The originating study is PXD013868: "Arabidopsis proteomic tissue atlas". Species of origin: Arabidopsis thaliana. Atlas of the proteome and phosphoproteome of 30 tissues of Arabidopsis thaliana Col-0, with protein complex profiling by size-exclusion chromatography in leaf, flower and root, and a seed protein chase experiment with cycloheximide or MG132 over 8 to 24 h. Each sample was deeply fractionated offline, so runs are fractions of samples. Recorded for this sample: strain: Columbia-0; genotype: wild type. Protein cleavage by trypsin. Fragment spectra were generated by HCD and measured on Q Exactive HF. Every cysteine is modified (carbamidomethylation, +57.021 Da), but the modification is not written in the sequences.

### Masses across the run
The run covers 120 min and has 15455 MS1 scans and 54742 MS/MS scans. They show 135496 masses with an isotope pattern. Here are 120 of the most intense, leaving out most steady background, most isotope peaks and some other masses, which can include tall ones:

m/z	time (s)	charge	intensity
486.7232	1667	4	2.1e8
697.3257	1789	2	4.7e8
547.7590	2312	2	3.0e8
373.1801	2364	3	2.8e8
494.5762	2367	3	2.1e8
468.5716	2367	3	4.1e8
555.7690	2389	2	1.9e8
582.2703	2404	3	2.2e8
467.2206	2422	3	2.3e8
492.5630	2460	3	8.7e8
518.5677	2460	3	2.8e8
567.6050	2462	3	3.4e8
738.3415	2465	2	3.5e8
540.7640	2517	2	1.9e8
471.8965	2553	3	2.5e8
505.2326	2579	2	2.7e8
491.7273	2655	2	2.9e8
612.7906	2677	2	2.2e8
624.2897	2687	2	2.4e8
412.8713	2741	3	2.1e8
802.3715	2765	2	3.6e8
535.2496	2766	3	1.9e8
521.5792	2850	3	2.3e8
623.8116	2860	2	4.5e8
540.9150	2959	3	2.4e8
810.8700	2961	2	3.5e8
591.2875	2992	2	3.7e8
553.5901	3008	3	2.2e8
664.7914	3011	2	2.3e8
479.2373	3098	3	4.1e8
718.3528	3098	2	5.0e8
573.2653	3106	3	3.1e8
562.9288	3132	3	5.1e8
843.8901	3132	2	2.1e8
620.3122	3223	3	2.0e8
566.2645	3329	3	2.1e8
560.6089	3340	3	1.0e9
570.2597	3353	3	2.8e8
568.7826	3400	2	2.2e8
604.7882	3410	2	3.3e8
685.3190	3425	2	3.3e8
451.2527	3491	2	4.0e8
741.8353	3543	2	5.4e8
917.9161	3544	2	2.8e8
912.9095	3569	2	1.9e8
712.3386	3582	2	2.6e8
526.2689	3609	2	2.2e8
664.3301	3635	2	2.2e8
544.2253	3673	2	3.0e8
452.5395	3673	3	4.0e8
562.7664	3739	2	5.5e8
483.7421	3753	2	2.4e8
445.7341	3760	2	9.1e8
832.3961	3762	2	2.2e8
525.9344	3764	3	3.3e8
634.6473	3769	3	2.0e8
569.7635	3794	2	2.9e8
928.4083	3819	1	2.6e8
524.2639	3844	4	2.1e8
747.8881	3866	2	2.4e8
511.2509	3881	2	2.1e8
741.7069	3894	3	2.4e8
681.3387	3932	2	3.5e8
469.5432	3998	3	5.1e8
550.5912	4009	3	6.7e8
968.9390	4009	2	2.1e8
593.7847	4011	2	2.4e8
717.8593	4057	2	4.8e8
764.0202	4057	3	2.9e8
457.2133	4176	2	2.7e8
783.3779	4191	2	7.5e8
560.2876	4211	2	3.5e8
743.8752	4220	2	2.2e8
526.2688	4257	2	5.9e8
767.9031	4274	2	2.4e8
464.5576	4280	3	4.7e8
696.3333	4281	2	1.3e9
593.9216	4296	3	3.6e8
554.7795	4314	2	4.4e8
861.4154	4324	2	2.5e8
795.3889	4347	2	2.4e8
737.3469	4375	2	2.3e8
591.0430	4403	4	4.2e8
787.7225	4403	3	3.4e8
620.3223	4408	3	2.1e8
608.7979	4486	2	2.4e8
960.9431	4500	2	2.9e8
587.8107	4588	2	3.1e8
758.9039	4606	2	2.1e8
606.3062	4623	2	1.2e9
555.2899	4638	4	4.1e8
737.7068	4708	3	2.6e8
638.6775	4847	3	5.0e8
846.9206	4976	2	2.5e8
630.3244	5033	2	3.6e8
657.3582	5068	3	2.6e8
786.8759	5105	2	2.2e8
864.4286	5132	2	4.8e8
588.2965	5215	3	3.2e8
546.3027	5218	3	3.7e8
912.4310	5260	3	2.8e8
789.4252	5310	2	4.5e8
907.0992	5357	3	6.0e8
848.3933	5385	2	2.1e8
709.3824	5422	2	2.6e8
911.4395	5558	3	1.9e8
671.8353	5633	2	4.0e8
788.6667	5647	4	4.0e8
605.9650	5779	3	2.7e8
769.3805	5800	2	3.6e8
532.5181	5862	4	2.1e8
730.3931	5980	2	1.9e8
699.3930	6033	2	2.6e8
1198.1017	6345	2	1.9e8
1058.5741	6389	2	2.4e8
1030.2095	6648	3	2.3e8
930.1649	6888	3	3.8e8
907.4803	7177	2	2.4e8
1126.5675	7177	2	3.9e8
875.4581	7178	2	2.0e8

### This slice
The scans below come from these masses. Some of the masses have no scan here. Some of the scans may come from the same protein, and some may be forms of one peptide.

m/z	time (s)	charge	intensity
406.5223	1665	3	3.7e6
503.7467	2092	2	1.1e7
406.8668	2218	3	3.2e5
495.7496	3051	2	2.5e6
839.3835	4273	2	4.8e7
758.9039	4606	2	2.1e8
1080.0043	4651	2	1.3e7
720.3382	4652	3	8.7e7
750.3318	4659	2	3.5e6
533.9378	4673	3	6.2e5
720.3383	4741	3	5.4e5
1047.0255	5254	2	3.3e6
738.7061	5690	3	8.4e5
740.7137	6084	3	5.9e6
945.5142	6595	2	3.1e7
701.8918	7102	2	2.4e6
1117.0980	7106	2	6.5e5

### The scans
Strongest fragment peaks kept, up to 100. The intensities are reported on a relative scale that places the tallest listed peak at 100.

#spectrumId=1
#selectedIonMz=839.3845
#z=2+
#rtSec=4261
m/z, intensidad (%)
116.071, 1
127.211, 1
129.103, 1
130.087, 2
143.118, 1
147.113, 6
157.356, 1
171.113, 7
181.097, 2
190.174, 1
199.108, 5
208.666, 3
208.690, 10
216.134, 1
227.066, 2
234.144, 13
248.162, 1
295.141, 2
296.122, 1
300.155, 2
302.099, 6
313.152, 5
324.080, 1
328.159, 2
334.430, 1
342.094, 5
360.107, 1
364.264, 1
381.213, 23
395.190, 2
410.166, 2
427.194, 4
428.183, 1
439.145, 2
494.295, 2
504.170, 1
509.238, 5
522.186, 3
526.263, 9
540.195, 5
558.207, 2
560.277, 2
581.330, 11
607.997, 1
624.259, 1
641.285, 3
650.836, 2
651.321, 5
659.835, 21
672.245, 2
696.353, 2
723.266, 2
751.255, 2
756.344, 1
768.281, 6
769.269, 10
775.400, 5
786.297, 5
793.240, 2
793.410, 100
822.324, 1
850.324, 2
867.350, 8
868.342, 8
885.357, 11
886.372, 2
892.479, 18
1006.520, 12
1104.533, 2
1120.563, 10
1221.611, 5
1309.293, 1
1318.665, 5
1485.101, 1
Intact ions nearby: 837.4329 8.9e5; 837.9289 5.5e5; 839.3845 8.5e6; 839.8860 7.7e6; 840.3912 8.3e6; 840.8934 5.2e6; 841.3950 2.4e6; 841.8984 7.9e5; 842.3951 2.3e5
Fragment matches:
| m/z | ion |
|---|---|
| 793.410 | y7 |
| 381.213 | y3 |
| 659.835 | y12²⁺ |
| 892.479 | y8 |
| 234.144 | y2 |
| 1006.520 | y9 |
| 581.330 | y5 |
| 885.357 | b8 |
| 1120.563 | y10 |
| 769.269 | b7-NH3 |
| 526.263 | internal PTNNV |
| 867.350 | b8-H2O |
| 171.113 | internal PT-CO |
| 768.281 | b7-H2O |
| 147.113 | y1 |
| 199.108 | internal PT |
| 1318.665 | y12 |
| 313.152 | internal PTN |
| 342.094 | b3-H2O |
| 1221.611 | y11 |
| 540.195 | b5-H2O |
| 786.297 | b7 |
| 775.400 | y7-H2O |
| 651.321 | y12-NH3²⁺ |
| 427.194 | internal PTNN |
| 227.066 | b2-H2O |
| 494.295 | y4 |
| 696.353 | y6 |
| 439.145 | b4-H2O |
| 558.207 | b5 |
| 328.159 | internal NNV |
| 295.141 | internal PTN-H2O |
| 672.245 | b6 |
| 650.836 | y12-H2O²⁺ |
| 181.097 | internal PT-H2O |
| 130.087 | y1-NH3 |
| 129.103 | y1-H2O |
| 360.107 | b3 |
| 216.134 | y2-H2O |
Peptide call: EDDPTNNVPDSIFSK
Posterior probability: 0.99
From: Phenylalanine--tRNA ligase, chloroplastic/mitochondrial (At3g58140, Q94K73)

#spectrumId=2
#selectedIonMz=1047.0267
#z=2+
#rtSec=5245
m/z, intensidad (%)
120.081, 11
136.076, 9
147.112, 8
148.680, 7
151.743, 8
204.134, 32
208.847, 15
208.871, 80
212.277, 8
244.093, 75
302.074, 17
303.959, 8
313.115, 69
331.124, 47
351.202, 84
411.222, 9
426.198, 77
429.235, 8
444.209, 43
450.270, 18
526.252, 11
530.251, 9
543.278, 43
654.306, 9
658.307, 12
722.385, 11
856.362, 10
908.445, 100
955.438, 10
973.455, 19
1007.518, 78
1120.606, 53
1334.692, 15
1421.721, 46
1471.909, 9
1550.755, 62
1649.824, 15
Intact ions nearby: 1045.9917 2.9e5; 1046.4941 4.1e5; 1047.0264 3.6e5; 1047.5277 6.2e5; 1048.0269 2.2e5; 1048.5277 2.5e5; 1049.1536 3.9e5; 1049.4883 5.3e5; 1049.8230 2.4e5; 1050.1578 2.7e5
Fragment matches:
| m/z | ion |
|---|---|
| 908.445 | y9 |
| 351.202 | y3 |
| 1007.518 | y10 |
| 426.198 | b4-H2O |
| 244.093 | b2 |
| 313.115 | b3-H2O |
| 1550.755 | y15 |
| 1120.606 | y11 |
| 331.124 | b3 |
| 1421.721 | y14 |
| 543.278 | b5 |
| 444.209 | b4 |
| 204.134 | y2 |
| 973.455 | b9 |
| 450.270 | y4 |
| 1649.824 | y16 |
| 1334.692 | y13 |
| 120.081 | immonium F |
| 722.385 | y7 |
| 526.252 | b5-NH3 |
| 955.438 | b9-H2O |
| 856.362 | b8-H2O |
| 654.306 | b6-H2O |
| 429.235 | internal ESLV |
| 147.112 | y1 |
Peptide call: NESLVESDVIVGENSAVFGK
Posterior probability: 0.99
From: Nucleolar complex-associated protein 2 (NOC2, Q9ZPV5)

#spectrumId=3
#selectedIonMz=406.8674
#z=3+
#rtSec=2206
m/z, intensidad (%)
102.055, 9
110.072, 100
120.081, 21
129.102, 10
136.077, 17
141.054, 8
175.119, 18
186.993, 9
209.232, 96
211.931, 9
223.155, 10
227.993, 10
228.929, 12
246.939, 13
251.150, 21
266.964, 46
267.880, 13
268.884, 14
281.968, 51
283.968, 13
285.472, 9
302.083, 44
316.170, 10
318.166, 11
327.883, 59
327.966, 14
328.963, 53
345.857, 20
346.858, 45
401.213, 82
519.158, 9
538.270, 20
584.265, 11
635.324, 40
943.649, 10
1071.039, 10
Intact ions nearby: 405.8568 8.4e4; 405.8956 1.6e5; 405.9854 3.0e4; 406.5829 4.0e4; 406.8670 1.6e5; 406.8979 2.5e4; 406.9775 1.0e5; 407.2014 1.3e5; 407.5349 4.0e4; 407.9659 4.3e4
Fragment matches:
| m/z | ion |
|---|---|
| 110.072 | immonium H |
| 401.213 | y3 |
| 635.324 | y5 |
| 251.150 | b2 |
| 538.270 | y4 |
| 175.119 | y1 |
| 318.166 | y5²⁺ |
| 584.265 | b5 |
| 223.155 | a2 |
| 316.170 | internal LAM |
| 102.055 | immonium E |
Peptide call: HLAMMPHPER
Posterior probability: 0.99
From: Probable phosphoribosylformylglycinamidine synthase, chloroplastic/mitochondrial (At1g74260, Q9M8D3)

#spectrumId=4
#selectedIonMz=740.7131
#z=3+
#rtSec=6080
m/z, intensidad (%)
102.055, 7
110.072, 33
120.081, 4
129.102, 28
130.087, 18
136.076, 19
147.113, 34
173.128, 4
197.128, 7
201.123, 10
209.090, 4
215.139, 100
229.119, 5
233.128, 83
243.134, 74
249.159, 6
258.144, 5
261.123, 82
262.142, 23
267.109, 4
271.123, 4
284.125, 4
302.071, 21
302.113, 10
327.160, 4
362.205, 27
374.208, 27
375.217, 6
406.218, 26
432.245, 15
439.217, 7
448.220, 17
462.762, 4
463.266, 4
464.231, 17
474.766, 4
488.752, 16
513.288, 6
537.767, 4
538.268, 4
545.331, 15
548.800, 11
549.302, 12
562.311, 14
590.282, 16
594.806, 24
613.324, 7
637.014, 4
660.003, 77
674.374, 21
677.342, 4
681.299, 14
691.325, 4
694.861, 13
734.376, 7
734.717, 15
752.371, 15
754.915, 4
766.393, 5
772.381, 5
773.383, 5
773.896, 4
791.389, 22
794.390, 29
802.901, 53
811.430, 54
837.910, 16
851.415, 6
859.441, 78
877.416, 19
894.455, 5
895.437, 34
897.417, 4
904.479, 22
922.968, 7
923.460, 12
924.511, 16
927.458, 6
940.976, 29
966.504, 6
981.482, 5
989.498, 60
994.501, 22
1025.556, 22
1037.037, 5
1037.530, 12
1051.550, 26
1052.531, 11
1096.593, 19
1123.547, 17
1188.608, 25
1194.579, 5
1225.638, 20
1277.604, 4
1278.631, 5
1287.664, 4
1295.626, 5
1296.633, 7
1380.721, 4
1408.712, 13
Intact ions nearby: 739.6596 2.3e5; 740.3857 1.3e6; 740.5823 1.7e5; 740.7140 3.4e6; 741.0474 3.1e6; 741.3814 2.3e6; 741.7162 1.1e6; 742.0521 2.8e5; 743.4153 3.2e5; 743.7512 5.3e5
Fragment matches:
| m/z | ion |
|---|---|
| 215.139 | a2 |
| 233.128 | internal PY-CO |
| 261.123 | internal PY |
| 859.441 | y15²⁺ |
| 660.003 | y17³⁺ |
| 243.134 | b2 |
| 989.498 | y17²⁺ |
| 802.901 | y14²⁺ |
| 147.113 | y1 |
| 110.072 | immonium H |
| 940.976 | y16²⁺ |
| 794.390 | y14-NH3²⁺ |
| 129.102 | y1-H2O |
| 374.208 | internal PYI |
| 362.205 | y3 |
| 1051.550 | y9 |
| 1188.608 | y10 |
| 594.806 | y10²⁺ |
| 904.479 | y8 |
| 791.389 | y7 |
| 136.076 | immonium Y |
| 130.087 | y1-NH3 |
| 590.282 | internal PYITD |
| 752.371 | y13²⁺ |
| 734.717 | parent-H2O³⁺ |
| 562.311 | y5 |
| 694.861 | y12²⁺ |
| 1037.530 | b18²⁺ |
| 201.123 | internal TV |
| 102.055 | immonium E |
| 773.383 | y7-H2O |
| 772.381 | b13²⁺ |
| 258.144 | y2-NH3 |
| 691.325 | internal PYITDT |
| 173.128 | internal TV-CO |
| 677.342 | y6 |
| 1287.664 | y11 |
| 120.081 | immonium F |
Peptide call: LEPYITDTVHFINDSISQK
Posterior probability: 0.99
From: Adenylosuccinate synthetase, chloroplastic (PURA, Q96529)
Likely also present: MRETYLTVEATIHELGLDK, 3+, precursor 740.38. Ions: y2 262.142, y4 432.245, y5 545.331, y6 674.374, b5 681.299, y7 811.430, b7 895.437, y8 924.511, b8 994.501, y9 1025.556, y10 1096.593, b9 1123.547, b10 1194.579, y11 1225.638, b11 1295.626, b12 1408.712

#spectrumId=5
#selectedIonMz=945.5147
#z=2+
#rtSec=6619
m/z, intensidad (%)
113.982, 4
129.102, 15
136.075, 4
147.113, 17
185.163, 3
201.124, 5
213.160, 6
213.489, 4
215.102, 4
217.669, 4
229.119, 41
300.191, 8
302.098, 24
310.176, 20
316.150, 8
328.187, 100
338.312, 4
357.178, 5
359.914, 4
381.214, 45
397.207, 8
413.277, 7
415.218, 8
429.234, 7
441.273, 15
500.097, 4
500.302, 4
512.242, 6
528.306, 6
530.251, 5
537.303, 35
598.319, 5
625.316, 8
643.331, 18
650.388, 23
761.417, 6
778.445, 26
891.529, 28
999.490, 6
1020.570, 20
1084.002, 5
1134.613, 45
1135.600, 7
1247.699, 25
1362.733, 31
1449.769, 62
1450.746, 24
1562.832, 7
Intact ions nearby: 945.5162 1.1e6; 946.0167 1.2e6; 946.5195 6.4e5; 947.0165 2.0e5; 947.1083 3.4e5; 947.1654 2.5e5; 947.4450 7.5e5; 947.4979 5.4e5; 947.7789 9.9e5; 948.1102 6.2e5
Fragment matches:
| m/z | ion |
|---|---|
| 328.187 | b3 |
| 1449.769 | y13 |
| 381.214 | y3 |
| 1134.613 | y10 |
| 229.119 | b2 |
| 537.303 | y5 |
| 1362.733 | y12 |
| 891.529 | y8 |
| 778.445 | y7 |
| 1247.699 | y11 |
| 650.388 | y6 |
| 1020.570 | y9 |
| 310.176 | y2 |
| 643.331 | b6 |
| 147.113 | y1 |
| 441.273 | b4 |
| 129.102 | y1-H2O |
| 625.316 | b6-H2O |
| 415.218 | internal DVLS |
| 300.191 | a3 |
| 316.150 | internal LSD |
| 429.234 | internal LSDL |
| 1562.832 | y14 |
| 413.277 | a4 |
| 761.417 | y7-NH3 |
| 999.490 | b9 |
| 528.306 | b5 |
| 213.160 | internal VL |
| 201.124 | a2 |
| 357.178 | internal LNE |
| 136.075 | immonium Y |
| 215.102 | internal DV |
| 185.163 | internal VL-CO |
Peptide call: LDVLSDLNEIQLGVAYK
Posterior probability: 0.99
From: Adenylosuccinate synthetase, chloroplastic (PURA, Q96529)

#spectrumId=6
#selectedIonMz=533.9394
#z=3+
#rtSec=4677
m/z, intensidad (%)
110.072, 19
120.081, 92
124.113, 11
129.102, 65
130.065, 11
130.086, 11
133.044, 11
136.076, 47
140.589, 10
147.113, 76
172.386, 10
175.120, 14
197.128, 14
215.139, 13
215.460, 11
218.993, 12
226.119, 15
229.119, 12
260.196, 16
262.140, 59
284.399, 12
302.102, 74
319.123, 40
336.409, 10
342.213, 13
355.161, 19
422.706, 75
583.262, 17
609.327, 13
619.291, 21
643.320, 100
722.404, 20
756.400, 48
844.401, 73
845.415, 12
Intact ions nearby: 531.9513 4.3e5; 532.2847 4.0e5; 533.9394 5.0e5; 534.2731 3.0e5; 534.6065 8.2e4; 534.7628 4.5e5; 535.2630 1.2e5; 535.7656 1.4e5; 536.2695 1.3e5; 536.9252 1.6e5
Fragment matches:
| m/z | ion |
|---|---|
| 643.320 | b5 |
| 147.113 | y1 |
| 422.706 | y7²⁺ |
| 844.401 | y7 |
| 129.102 | y1-H2O |
| 262.140 | y2 |
| 756.400 | b6 |
| 619.291 | y5 |
| 355.161 | internal PQE |
| 226.119 | b2-NH3 |
| 342.213 | b3 |
| 229.119 | internal DI |
| 130.086 | y1-NH3 |
Peptide call: KNVWDIPQELDDK
Posterior probability: 0.99
From: Tyrosine-protein phosphatase RLPH2 (RLPH2, Q9SR62)

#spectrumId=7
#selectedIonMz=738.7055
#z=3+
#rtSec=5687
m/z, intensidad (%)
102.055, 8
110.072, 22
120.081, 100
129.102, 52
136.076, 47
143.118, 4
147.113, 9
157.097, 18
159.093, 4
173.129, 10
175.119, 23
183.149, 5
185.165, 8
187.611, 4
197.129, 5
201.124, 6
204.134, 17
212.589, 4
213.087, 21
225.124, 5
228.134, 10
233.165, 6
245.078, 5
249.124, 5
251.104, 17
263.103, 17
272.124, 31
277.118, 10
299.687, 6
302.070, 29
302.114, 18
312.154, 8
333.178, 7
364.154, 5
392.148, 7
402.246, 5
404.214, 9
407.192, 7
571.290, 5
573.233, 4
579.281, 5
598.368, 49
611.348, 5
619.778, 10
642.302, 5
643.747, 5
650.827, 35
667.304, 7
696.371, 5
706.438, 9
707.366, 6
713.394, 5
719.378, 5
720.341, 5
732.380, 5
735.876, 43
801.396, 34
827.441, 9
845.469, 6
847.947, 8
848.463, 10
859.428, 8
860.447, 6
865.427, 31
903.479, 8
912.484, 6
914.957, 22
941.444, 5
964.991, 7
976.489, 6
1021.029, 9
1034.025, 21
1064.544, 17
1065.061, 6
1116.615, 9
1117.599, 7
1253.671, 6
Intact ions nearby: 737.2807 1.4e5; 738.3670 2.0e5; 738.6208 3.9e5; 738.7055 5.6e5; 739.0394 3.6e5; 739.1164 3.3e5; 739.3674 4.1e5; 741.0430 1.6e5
Fragment matches:
| m/z | ion |
|---|---|
| 120.081 | immonium F |
| 129.102 | y1-H2O |
| 110.072 | immonium H |
| 1034.025 | y19²⁺ |
| 204.134 | y2 |
| 263.103 | b2 |
| 619.778 | b11-H2O²⁺ |
| 1116.615 | y11 |
| 147.113 | y1 |
| 404.214 | y4 |
| 847.947 | y16²⁺ |
| 102.055 | immonium E |
| 903.479 | y17-NH3²⁺ |
| 392.148 | b3 |
| 333.178 | y3 |
| 1253.671 | y12 |
| 845.469 | y8 |
| 976.489 | y18²⁺ |
| 732.380 | y7 |
| 364.154 | a3 |
| 573.233 | b5-H2O |
Peptide call: FN(deam)EQAEQIHSAIINTIAEGK
Posterior probability: 0.98
From: adenosine kinase (AT9943_LOCUS18202, A0A7G2F5E9)

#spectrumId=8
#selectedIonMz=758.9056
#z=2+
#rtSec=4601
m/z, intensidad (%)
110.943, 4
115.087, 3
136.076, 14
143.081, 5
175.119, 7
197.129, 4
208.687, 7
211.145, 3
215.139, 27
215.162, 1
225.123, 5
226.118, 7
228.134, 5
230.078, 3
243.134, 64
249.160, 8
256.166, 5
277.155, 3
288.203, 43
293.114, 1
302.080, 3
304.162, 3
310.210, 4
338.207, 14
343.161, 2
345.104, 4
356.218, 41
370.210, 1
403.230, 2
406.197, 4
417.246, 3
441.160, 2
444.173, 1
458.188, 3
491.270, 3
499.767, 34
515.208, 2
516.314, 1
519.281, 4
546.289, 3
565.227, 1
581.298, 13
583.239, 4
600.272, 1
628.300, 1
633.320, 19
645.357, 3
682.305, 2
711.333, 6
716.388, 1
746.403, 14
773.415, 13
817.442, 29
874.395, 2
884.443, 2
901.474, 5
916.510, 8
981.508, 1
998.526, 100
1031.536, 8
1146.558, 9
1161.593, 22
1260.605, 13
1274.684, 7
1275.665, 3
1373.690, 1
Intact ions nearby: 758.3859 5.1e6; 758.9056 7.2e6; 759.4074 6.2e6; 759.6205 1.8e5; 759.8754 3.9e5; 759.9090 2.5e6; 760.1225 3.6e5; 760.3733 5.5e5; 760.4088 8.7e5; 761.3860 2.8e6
Fragment matches:
| m/z | ion |
|---|---|
| 998.526 | y9 |
| 243.134 | b2 |
| 288.203 | y2 |
| 356.218 | b3 |
| 499.767 | y9²⁺ |
| 215.139 | a2 |
| 1161.593 | y10 |
| 338.207 | b3-H2O |
| 136.076 | immonium Y |
| 773.415 | y7 |
| 581.298 | y10²⁺ |
| 249.160 | internal IY-CO |
| 226.118 | internal PQ |
| 1274.684 | y11 |
| 175.119 | y1 |
| 225.123 | b2-H2O |
| 901.474 | y8 |
| 519.281 | b4 |
| 277.155 | internal IY |
| 645.357 | y5 |
| 403.230 | y3 |
| 884.443 | y8-NH3 |
| 516.314 | y4 |
| 716.388 | y6 |
| 981.508 | y9-NH3 |
Peptide call: EIIYPQGAEIDIR
Posterior probability: 0.99
From: Probable phosphoribosylformylglycinamidine synthase, chloroplastic/mitochondrial (At1g74260, Q9M8D3)

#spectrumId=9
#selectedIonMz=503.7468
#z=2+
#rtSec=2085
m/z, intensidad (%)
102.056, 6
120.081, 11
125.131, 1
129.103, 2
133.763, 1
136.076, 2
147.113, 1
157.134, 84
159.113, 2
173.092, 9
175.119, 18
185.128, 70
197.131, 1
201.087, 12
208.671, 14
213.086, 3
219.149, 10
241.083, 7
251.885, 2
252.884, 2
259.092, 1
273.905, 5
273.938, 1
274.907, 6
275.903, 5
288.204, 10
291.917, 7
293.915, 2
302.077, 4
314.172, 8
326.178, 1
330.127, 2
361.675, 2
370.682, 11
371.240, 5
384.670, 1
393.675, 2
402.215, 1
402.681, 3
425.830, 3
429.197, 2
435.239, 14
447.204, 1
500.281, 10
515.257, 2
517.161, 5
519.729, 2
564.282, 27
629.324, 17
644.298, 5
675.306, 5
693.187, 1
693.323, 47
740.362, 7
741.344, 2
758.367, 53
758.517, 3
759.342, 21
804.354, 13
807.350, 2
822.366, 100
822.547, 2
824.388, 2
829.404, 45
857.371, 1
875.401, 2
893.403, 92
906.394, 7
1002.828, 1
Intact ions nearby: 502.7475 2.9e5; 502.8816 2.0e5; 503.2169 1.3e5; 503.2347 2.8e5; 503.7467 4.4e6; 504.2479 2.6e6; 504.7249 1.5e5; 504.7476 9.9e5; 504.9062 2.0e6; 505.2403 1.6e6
Fragment matches:
| m/z | ion |
|---|---|
| 822.366 | y6 |
| 893.403 | y7 |
| 157.134 | a2 |
| 185.128 | b2 |
| 758.367 | y6-CH4SO |
| 693.323 | y5 |
| 829.404 | y7-CH4SO |
| 564.282 | y4 |
| 175.119 | y1 |
| 629.324 | y5-CH4SO |
| 435.239 | y3 |
| 804.354 | y6-H2O |
| 201.087 | internal AE |
| 500.281 | y4-CH4SO |
| 288.204 | y2 |
| 173.092 | internal AE-CO |
| 314.172 | b3 |
| 241.083 | internal EE-H2O |
| 102.056 | immonium E |
| 371.240 | y3-CH4SO |
| 675.306 | y5-H2O |
| 402.681 | y6-H2O²⁺ |
| 330.127 | internal AEE |
| 447.204 | y7²⁺ |
| 259.092 | internal EE |
Peptide call: IAEEEM(ox)LR
Posterior probability: 0.80
Other candidates: LAEEEM(ox)LR, 0.20
Mass alone cannot separate the I and L versions.
From: hypothetical protein (AT9943_LOCUS17204, A0A7G2F590)

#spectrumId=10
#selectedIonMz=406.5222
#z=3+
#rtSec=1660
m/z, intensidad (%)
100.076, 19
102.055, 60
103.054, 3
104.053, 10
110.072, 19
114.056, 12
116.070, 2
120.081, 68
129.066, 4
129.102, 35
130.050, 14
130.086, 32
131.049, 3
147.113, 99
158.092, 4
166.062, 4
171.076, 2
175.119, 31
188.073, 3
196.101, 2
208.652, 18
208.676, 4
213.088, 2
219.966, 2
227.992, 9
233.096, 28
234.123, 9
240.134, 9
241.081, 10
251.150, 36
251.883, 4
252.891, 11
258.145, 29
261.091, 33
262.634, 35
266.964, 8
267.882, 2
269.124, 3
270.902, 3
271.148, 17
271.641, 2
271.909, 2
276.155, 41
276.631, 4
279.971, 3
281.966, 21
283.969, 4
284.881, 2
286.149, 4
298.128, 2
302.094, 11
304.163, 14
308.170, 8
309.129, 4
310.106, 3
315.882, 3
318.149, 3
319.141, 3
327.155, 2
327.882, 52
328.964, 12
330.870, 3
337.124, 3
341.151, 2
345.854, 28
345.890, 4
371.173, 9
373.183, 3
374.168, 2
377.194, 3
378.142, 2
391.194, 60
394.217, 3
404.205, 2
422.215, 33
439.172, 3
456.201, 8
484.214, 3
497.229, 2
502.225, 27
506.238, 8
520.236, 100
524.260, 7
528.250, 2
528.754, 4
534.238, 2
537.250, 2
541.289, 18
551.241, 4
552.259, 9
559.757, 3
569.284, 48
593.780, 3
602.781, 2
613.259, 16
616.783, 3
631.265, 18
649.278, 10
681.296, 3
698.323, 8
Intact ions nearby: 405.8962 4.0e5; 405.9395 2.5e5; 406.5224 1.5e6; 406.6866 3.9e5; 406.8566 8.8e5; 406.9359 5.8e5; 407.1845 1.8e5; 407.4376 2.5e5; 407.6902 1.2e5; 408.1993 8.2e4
Fragment matches:
| m/z | ion |
|---|---|
| 520.236 | y4 |
| 120.081 | immonium F |
| 391.194 | y3 |
| 102.055 | immonium E |
| 569.284 | b5 |
| 251.150 | b2 |
| 422.215 | b4 |
| 175.119 | y1 |
| 502.225 | y4-H2O |
| 110.072 | immonium H |
| 631.265 | y5-H2O |
| 541.289 | a5 |
| 304.163 | y2 |
| 649.278 | y5 |
| 552.259 | b5-NH3 |
| 308.170 | b3 |
| 698.323 | b6 |
| 456.201 | internal HGNF |
| 158.092 | y1-NH3 |
| 286.149 | y2-H2O |
| 276.631 | b5-NH3²⁺ |
| 309.129 | internal HGN |
| 484.214 | y8²⁺ |
| 394.217 | a4 |
| 319.141 | internal GNF |
| 373.183 | y3-H2O |
| 681.296 | b6-NH3 |
| 341.151 | b6-NH3²⁺ |
| 404.205 | b4-H2O |
| 196.101 | y3²⁺ |
| 374.168 | y3-NH3 |
Peptide call: LHGNFEESER
Posterior probability: 0.99
From: Phytochrome C (PHYC, P14714)

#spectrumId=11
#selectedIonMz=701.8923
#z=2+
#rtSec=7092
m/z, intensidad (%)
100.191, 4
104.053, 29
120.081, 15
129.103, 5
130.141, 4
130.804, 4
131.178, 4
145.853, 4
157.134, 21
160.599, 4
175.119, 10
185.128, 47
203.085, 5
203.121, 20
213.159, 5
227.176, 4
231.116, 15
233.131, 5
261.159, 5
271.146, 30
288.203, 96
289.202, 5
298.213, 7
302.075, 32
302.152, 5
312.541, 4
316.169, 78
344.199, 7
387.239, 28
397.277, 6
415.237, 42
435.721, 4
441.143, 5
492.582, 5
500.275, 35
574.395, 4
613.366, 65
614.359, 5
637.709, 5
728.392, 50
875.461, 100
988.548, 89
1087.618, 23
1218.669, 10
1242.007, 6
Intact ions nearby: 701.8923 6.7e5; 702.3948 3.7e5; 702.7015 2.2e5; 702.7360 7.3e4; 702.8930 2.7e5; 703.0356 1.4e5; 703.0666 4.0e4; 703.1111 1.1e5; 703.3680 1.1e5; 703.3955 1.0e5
Fragment matches:
| m/z | ion |
|---|---|
| 875.461 | y7 |
| 288.203 | y2 |
| 988.548 | y8 |
| 316.169 | b3 |
| 613.366 | y5 |
| 728.392 | y6 |
| 185.128 | b2 |
| 415.237 | b4 |
| 104.053 | immonium M |
| 387.239 | a4 |
| 1087.618 | y9 |
| 157.134 | a2 |
| 203.121 | internal MV-CO |
| 231.116 | internal MV |
| 120.081 | immonium F |
| 175.119 | y1 |
| 344.199 | internal MVL |
| 302.152 | internal AMV |
| 213.159 | internal VL |
| 203.085 | internal AM |
| 261.159 | internal LF |
Peptide call: LAMVLFDIPDIR
Posterior probability: 0.99
From: Phenylalanine--tRNA ligase, chloroplastic/mitochondrial (At3g58140, Q94K73)

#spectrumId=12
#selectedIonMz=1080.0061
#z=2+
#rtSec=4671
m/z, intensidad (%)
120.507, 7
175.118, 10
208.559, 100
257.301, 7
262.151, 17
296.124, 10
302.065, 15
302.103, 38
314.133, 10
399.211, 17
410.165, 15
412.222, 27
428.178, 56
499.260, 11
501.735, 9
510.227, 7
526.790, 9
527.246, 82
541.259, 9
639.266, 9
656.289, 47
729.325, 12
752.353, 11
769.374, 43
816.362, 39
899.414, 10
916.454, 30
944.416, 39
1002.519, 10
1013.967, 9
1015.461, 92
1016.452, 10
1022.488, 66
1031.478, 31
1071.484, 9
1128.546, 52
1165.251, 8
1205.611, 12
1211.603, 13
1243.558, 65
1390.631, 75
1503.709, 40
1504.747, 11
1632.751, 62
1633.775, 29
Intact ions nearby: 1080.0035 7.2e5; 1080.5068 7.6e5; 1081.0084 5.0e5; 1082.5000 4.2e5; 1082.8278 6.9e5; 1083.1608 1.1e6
Fragment matches:
| m/z | ion |
|---|---|
| 1015.461 | y9 |
| 527.246 | b5 |
| 1390.631 | y12 |
| 1022.488 | y18²⁺ |
| 1243.558 | y11 |
| 1632.751 | y14 |
| 428.178 | b4 |
| 1128.546 | y10 |
| 656.289 | b6 |
| 769.374 | b7 |
| 1503.709 | y13 |
| 944.416 | y8 |
| 816.362 | y7 |
| 1031.478 | b9 |
| 916.454 | b8 |
| 412.222 | internal PTNV |
| 262.151 | y2 |
| 399.211 | y3 |
| 410.165 | b4-H2O |
| 729.325 | y6 |
| 752.353 | y13²⁺ |
| 296.124 | b3-H2O |
| 175.118 | y1 |
| 314.133 | b3 |
| 899.414 | b8-NH3 |
| 1013.967 | y18-NH3²⁺ |
| 541.259 | internal PTNVE |
| 1071.484 | parent-NH3²⁺ |
| 639.266 | b6-NH3 |
| 510.227 | b5-NH3 |
Peptide call: DPTNVELFDIAQSNSEHSR
Posterior probability: 0.99
From: Probable phosphoribosylformylglycinamidine synthase, chloroplastic/mitochondrial (At1g74260, Q9M8D3)

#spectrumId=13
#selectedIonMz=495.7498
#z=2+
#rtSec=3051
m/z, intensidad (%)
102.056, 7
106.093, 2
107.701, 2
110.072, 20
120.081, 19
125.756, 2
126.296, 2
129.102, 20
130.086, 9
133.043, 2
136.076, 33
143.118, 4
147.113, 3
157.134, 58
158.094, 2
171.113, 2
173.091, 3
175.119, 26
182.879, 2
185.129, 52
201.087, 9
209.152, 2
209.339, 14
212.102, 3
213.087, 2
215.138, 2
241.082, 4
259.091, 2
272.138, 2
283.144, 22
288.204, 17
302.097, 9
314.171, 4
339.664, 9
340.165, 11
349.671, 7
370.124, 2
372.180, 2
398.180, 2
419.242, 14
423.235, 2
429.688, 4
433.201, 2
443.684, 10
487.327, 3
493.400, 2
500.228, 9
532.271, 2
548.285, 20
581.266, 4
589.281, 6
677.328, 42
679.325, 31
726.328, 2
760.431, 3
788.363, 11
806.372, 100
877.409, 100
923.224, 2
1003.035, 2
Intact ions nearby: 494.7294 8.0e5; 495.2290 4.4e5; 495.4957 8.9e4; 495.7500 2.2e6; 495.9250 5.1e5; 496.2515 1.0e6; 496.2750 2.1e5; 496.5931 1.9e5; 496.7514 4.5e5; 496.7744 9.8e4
Fragment matches:
| m/z | ion |
|---|---|
| 806.372 | y6 |
| 877.409 | y7 |
| 157.134 | a2 |
| 185.129 | b2 |
| 677.328 | y5 |
| 175.119 | y1 |
| 548.285 | y4 |
| 288.204 | y2 |
| 419.242 | y3 |
| 788.363 | y6-H2O |
| 201.087 | internal AE |
| 102.056 | immonium E |
| 314.171 | b3 |
| 241.082 | internal EE-H2O |
| 173.091 | internal AE-CO |
| 259.091 | internal EE |
| 158.094 | y1-NH3 |
Peptide call: IAEEEMLR
Posterior probability: 0.80
Other candidates: LAEEEMLR, 0.20
Mass alone cannot separate the I and L versions.
From: hypothetical protein (AT9943_LOCUS17204, A0A7G2F590)

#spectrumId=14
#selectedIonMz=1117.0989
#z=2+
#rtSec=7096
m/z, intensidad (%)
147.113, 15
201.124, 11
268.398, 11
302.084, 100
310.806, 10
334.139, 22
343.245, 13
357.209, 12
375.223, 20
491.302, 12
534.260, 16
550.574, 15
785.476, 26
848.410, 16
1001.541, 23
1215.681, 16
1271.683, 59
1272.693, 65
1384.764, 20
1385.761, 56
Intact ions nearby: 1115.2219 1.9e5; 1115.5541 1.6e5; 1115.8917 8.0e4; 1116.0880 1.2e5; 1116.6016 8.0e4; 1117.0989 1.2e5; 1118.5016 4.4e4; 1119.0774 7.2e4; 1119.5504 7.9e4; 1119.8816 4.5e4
Fragment matches:
| m/z | ion |
|---|---|
| 1272.693 | y12 isotope |
| 1271.683 | y12 |
| 1385.761 | y13 isotope |
| 785.476 | y7 |
| 1001.541 | y9 |
| 334.139 | b3 |
| 375.223 | y3 |
| 1384.764 | y13 |
| 534.260 | b5 |
| 147.113 | y1 |
| 357.209 | y3-H2O |
Peptide call: AFDVTAEIIGNVTDSPLIEVK isolated at M+2
Posterior probability: 0.90
From: Probable phosphoribosylformylglycinamidine synthase, chloroplastic/mitochondrial (At1g74260, Q9M8D3)

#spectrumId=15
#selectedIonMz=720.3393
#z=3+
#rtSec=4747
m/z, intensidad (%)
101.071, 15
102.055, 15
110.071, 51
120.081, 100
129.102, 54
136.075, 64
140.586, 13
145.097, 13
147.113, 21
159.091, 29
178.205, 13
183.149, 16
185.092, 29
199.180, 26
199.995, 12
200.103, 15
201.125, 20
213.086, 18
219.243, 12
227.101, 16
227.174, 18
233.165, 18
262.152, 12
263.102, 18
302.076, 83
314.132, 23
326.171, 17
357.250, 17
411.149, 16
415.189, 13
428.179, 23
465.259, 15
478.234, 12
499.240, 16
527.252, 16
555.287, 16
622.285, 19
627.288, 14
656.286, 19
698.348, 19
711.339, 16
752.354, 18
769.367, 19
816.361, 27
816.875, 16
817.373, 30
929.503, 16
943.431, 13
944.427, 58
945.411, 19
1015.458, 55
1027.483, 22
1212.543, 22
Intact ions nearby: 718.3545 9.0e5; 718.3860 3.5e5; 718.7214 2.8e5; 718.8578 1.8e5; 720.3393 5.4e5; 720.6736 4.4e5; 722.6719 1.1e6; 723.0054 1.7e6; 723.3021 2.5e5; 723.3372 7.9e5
The same neutral mass as scan 12, in a different charge state. Recurring here: that scan's b5, b6, b7, y2, y7, y8, y9 and y13²⁺.
Fragment matches:
| m/z | ion |
|---|---|
| 120.081 | immonium F |
| 944.427 | y8 |
| 1015.458 | y9 |
| 110.071 | immonium H |
| 817.373 | y14²⁺ isotope |
| 185.092 | a2 |
| 816.361 | y7 |
| 428.179 | b4 |
| 314.132 | b3 |
| 622.285 | y11²⁺ |
| 656.286 | b6 |
| 769.367 | b7 |
| 263.102 | internal FD |
| 752.354 | y13²⁺ |
| 213.086 | b2 |
| 527.252 | b5 |
| 411.149 | b4-NH3 |
| 816.875 | y14²⁺ |
| 102.055 | immonium E |
| 200.103 | internal AQ |
| 101.071 | immonium Q |
| 262.152 | y2 |
Peptide call: DPTNVELFDIAQSNSEHSR
Posterior probability: 0.99
From: Probable phosphoribosylformylglycinamidine synthase, chloroplastic/mitochondrial (At1g74260, Q9M8D3)

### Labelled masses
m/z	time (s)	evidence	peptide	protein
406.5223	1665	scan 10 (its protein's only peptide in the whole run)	LHGNFEESER	PHYC (rests on one peptide)
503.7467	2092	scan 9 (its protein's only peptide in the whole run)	IAEEEM(ox)LR (I or L uncertain)	hypothetical protein (A0A7G2F590) (rests on one peptide)
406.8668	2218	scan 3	HLAMMPHPER	At1g74260
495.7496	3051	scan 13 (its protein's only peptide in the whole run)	IAEEEMLR (I or L uncertain)	hypothetical protein (A0A7G2F590) (rests on one peptide)
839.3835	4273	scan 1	EDDPTNNVPDSIFSK	At3g58140
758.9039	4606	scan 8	EIIYPQGAEIDIR	At1g74260
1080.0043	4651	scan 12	DPTNVELFDIAQSNSEHSR	At1g74260
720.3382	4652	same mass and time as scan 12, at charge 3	DPTNVELFDIAQSNSEHSR	At1g74260
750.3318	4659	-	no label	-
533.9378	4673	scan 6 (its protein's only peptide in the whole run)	KNVWDIPQELDDK	RLPH2 (rests on one peptide)
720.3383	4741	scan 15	DPTNVELFDIAQSNSEHSR	At1g74260
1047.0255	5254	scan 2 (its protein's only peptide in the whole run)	NESLVESDVIVGENSAVFGK	NOC2 (rests on one peptide)
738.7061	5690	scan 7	FN(deam)EQAEQIHSAIINTIAEGK	adenosine kinase (A0A7G2F5E9)
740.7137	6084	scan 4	LEPYITDTVHFINDSISQK	PURA
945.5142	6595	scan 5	LDVLSDLNEIQLGVAYK	PURA
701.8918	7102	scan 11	LAMVLFDIPDIR	At3g58140
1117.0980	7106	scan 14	AFDVTAEIIGNVTDSPLIEVK isolated at M+2	At1g74260

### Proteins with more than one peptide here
- Scans 1 and 11: 2 peptides of Phenylalanine--tRNA ligase, chloroplastic/mitochondrial (At3g58140, Q94K73). These scans cover residues 70-84 and 301-312 of its 429 residues.
- Scans 3, 8, 12, 14 and 15: 4 peptides of Probable phosphoribosylformylglycinamidine synthase, chloroplastic/mitochondrial (At1g74260, Q9M8D3). These scans cover residues 298-316, 612-624, 1050-1070 and 1360-1369 of its 1407 residues.
- Scans 4 and 5: 2 peptides of Adenylosuccinate synthetase, chloroplastic (PURA, Q96529). These scans cover residues 262-280 and 397-413 of its 490 residues.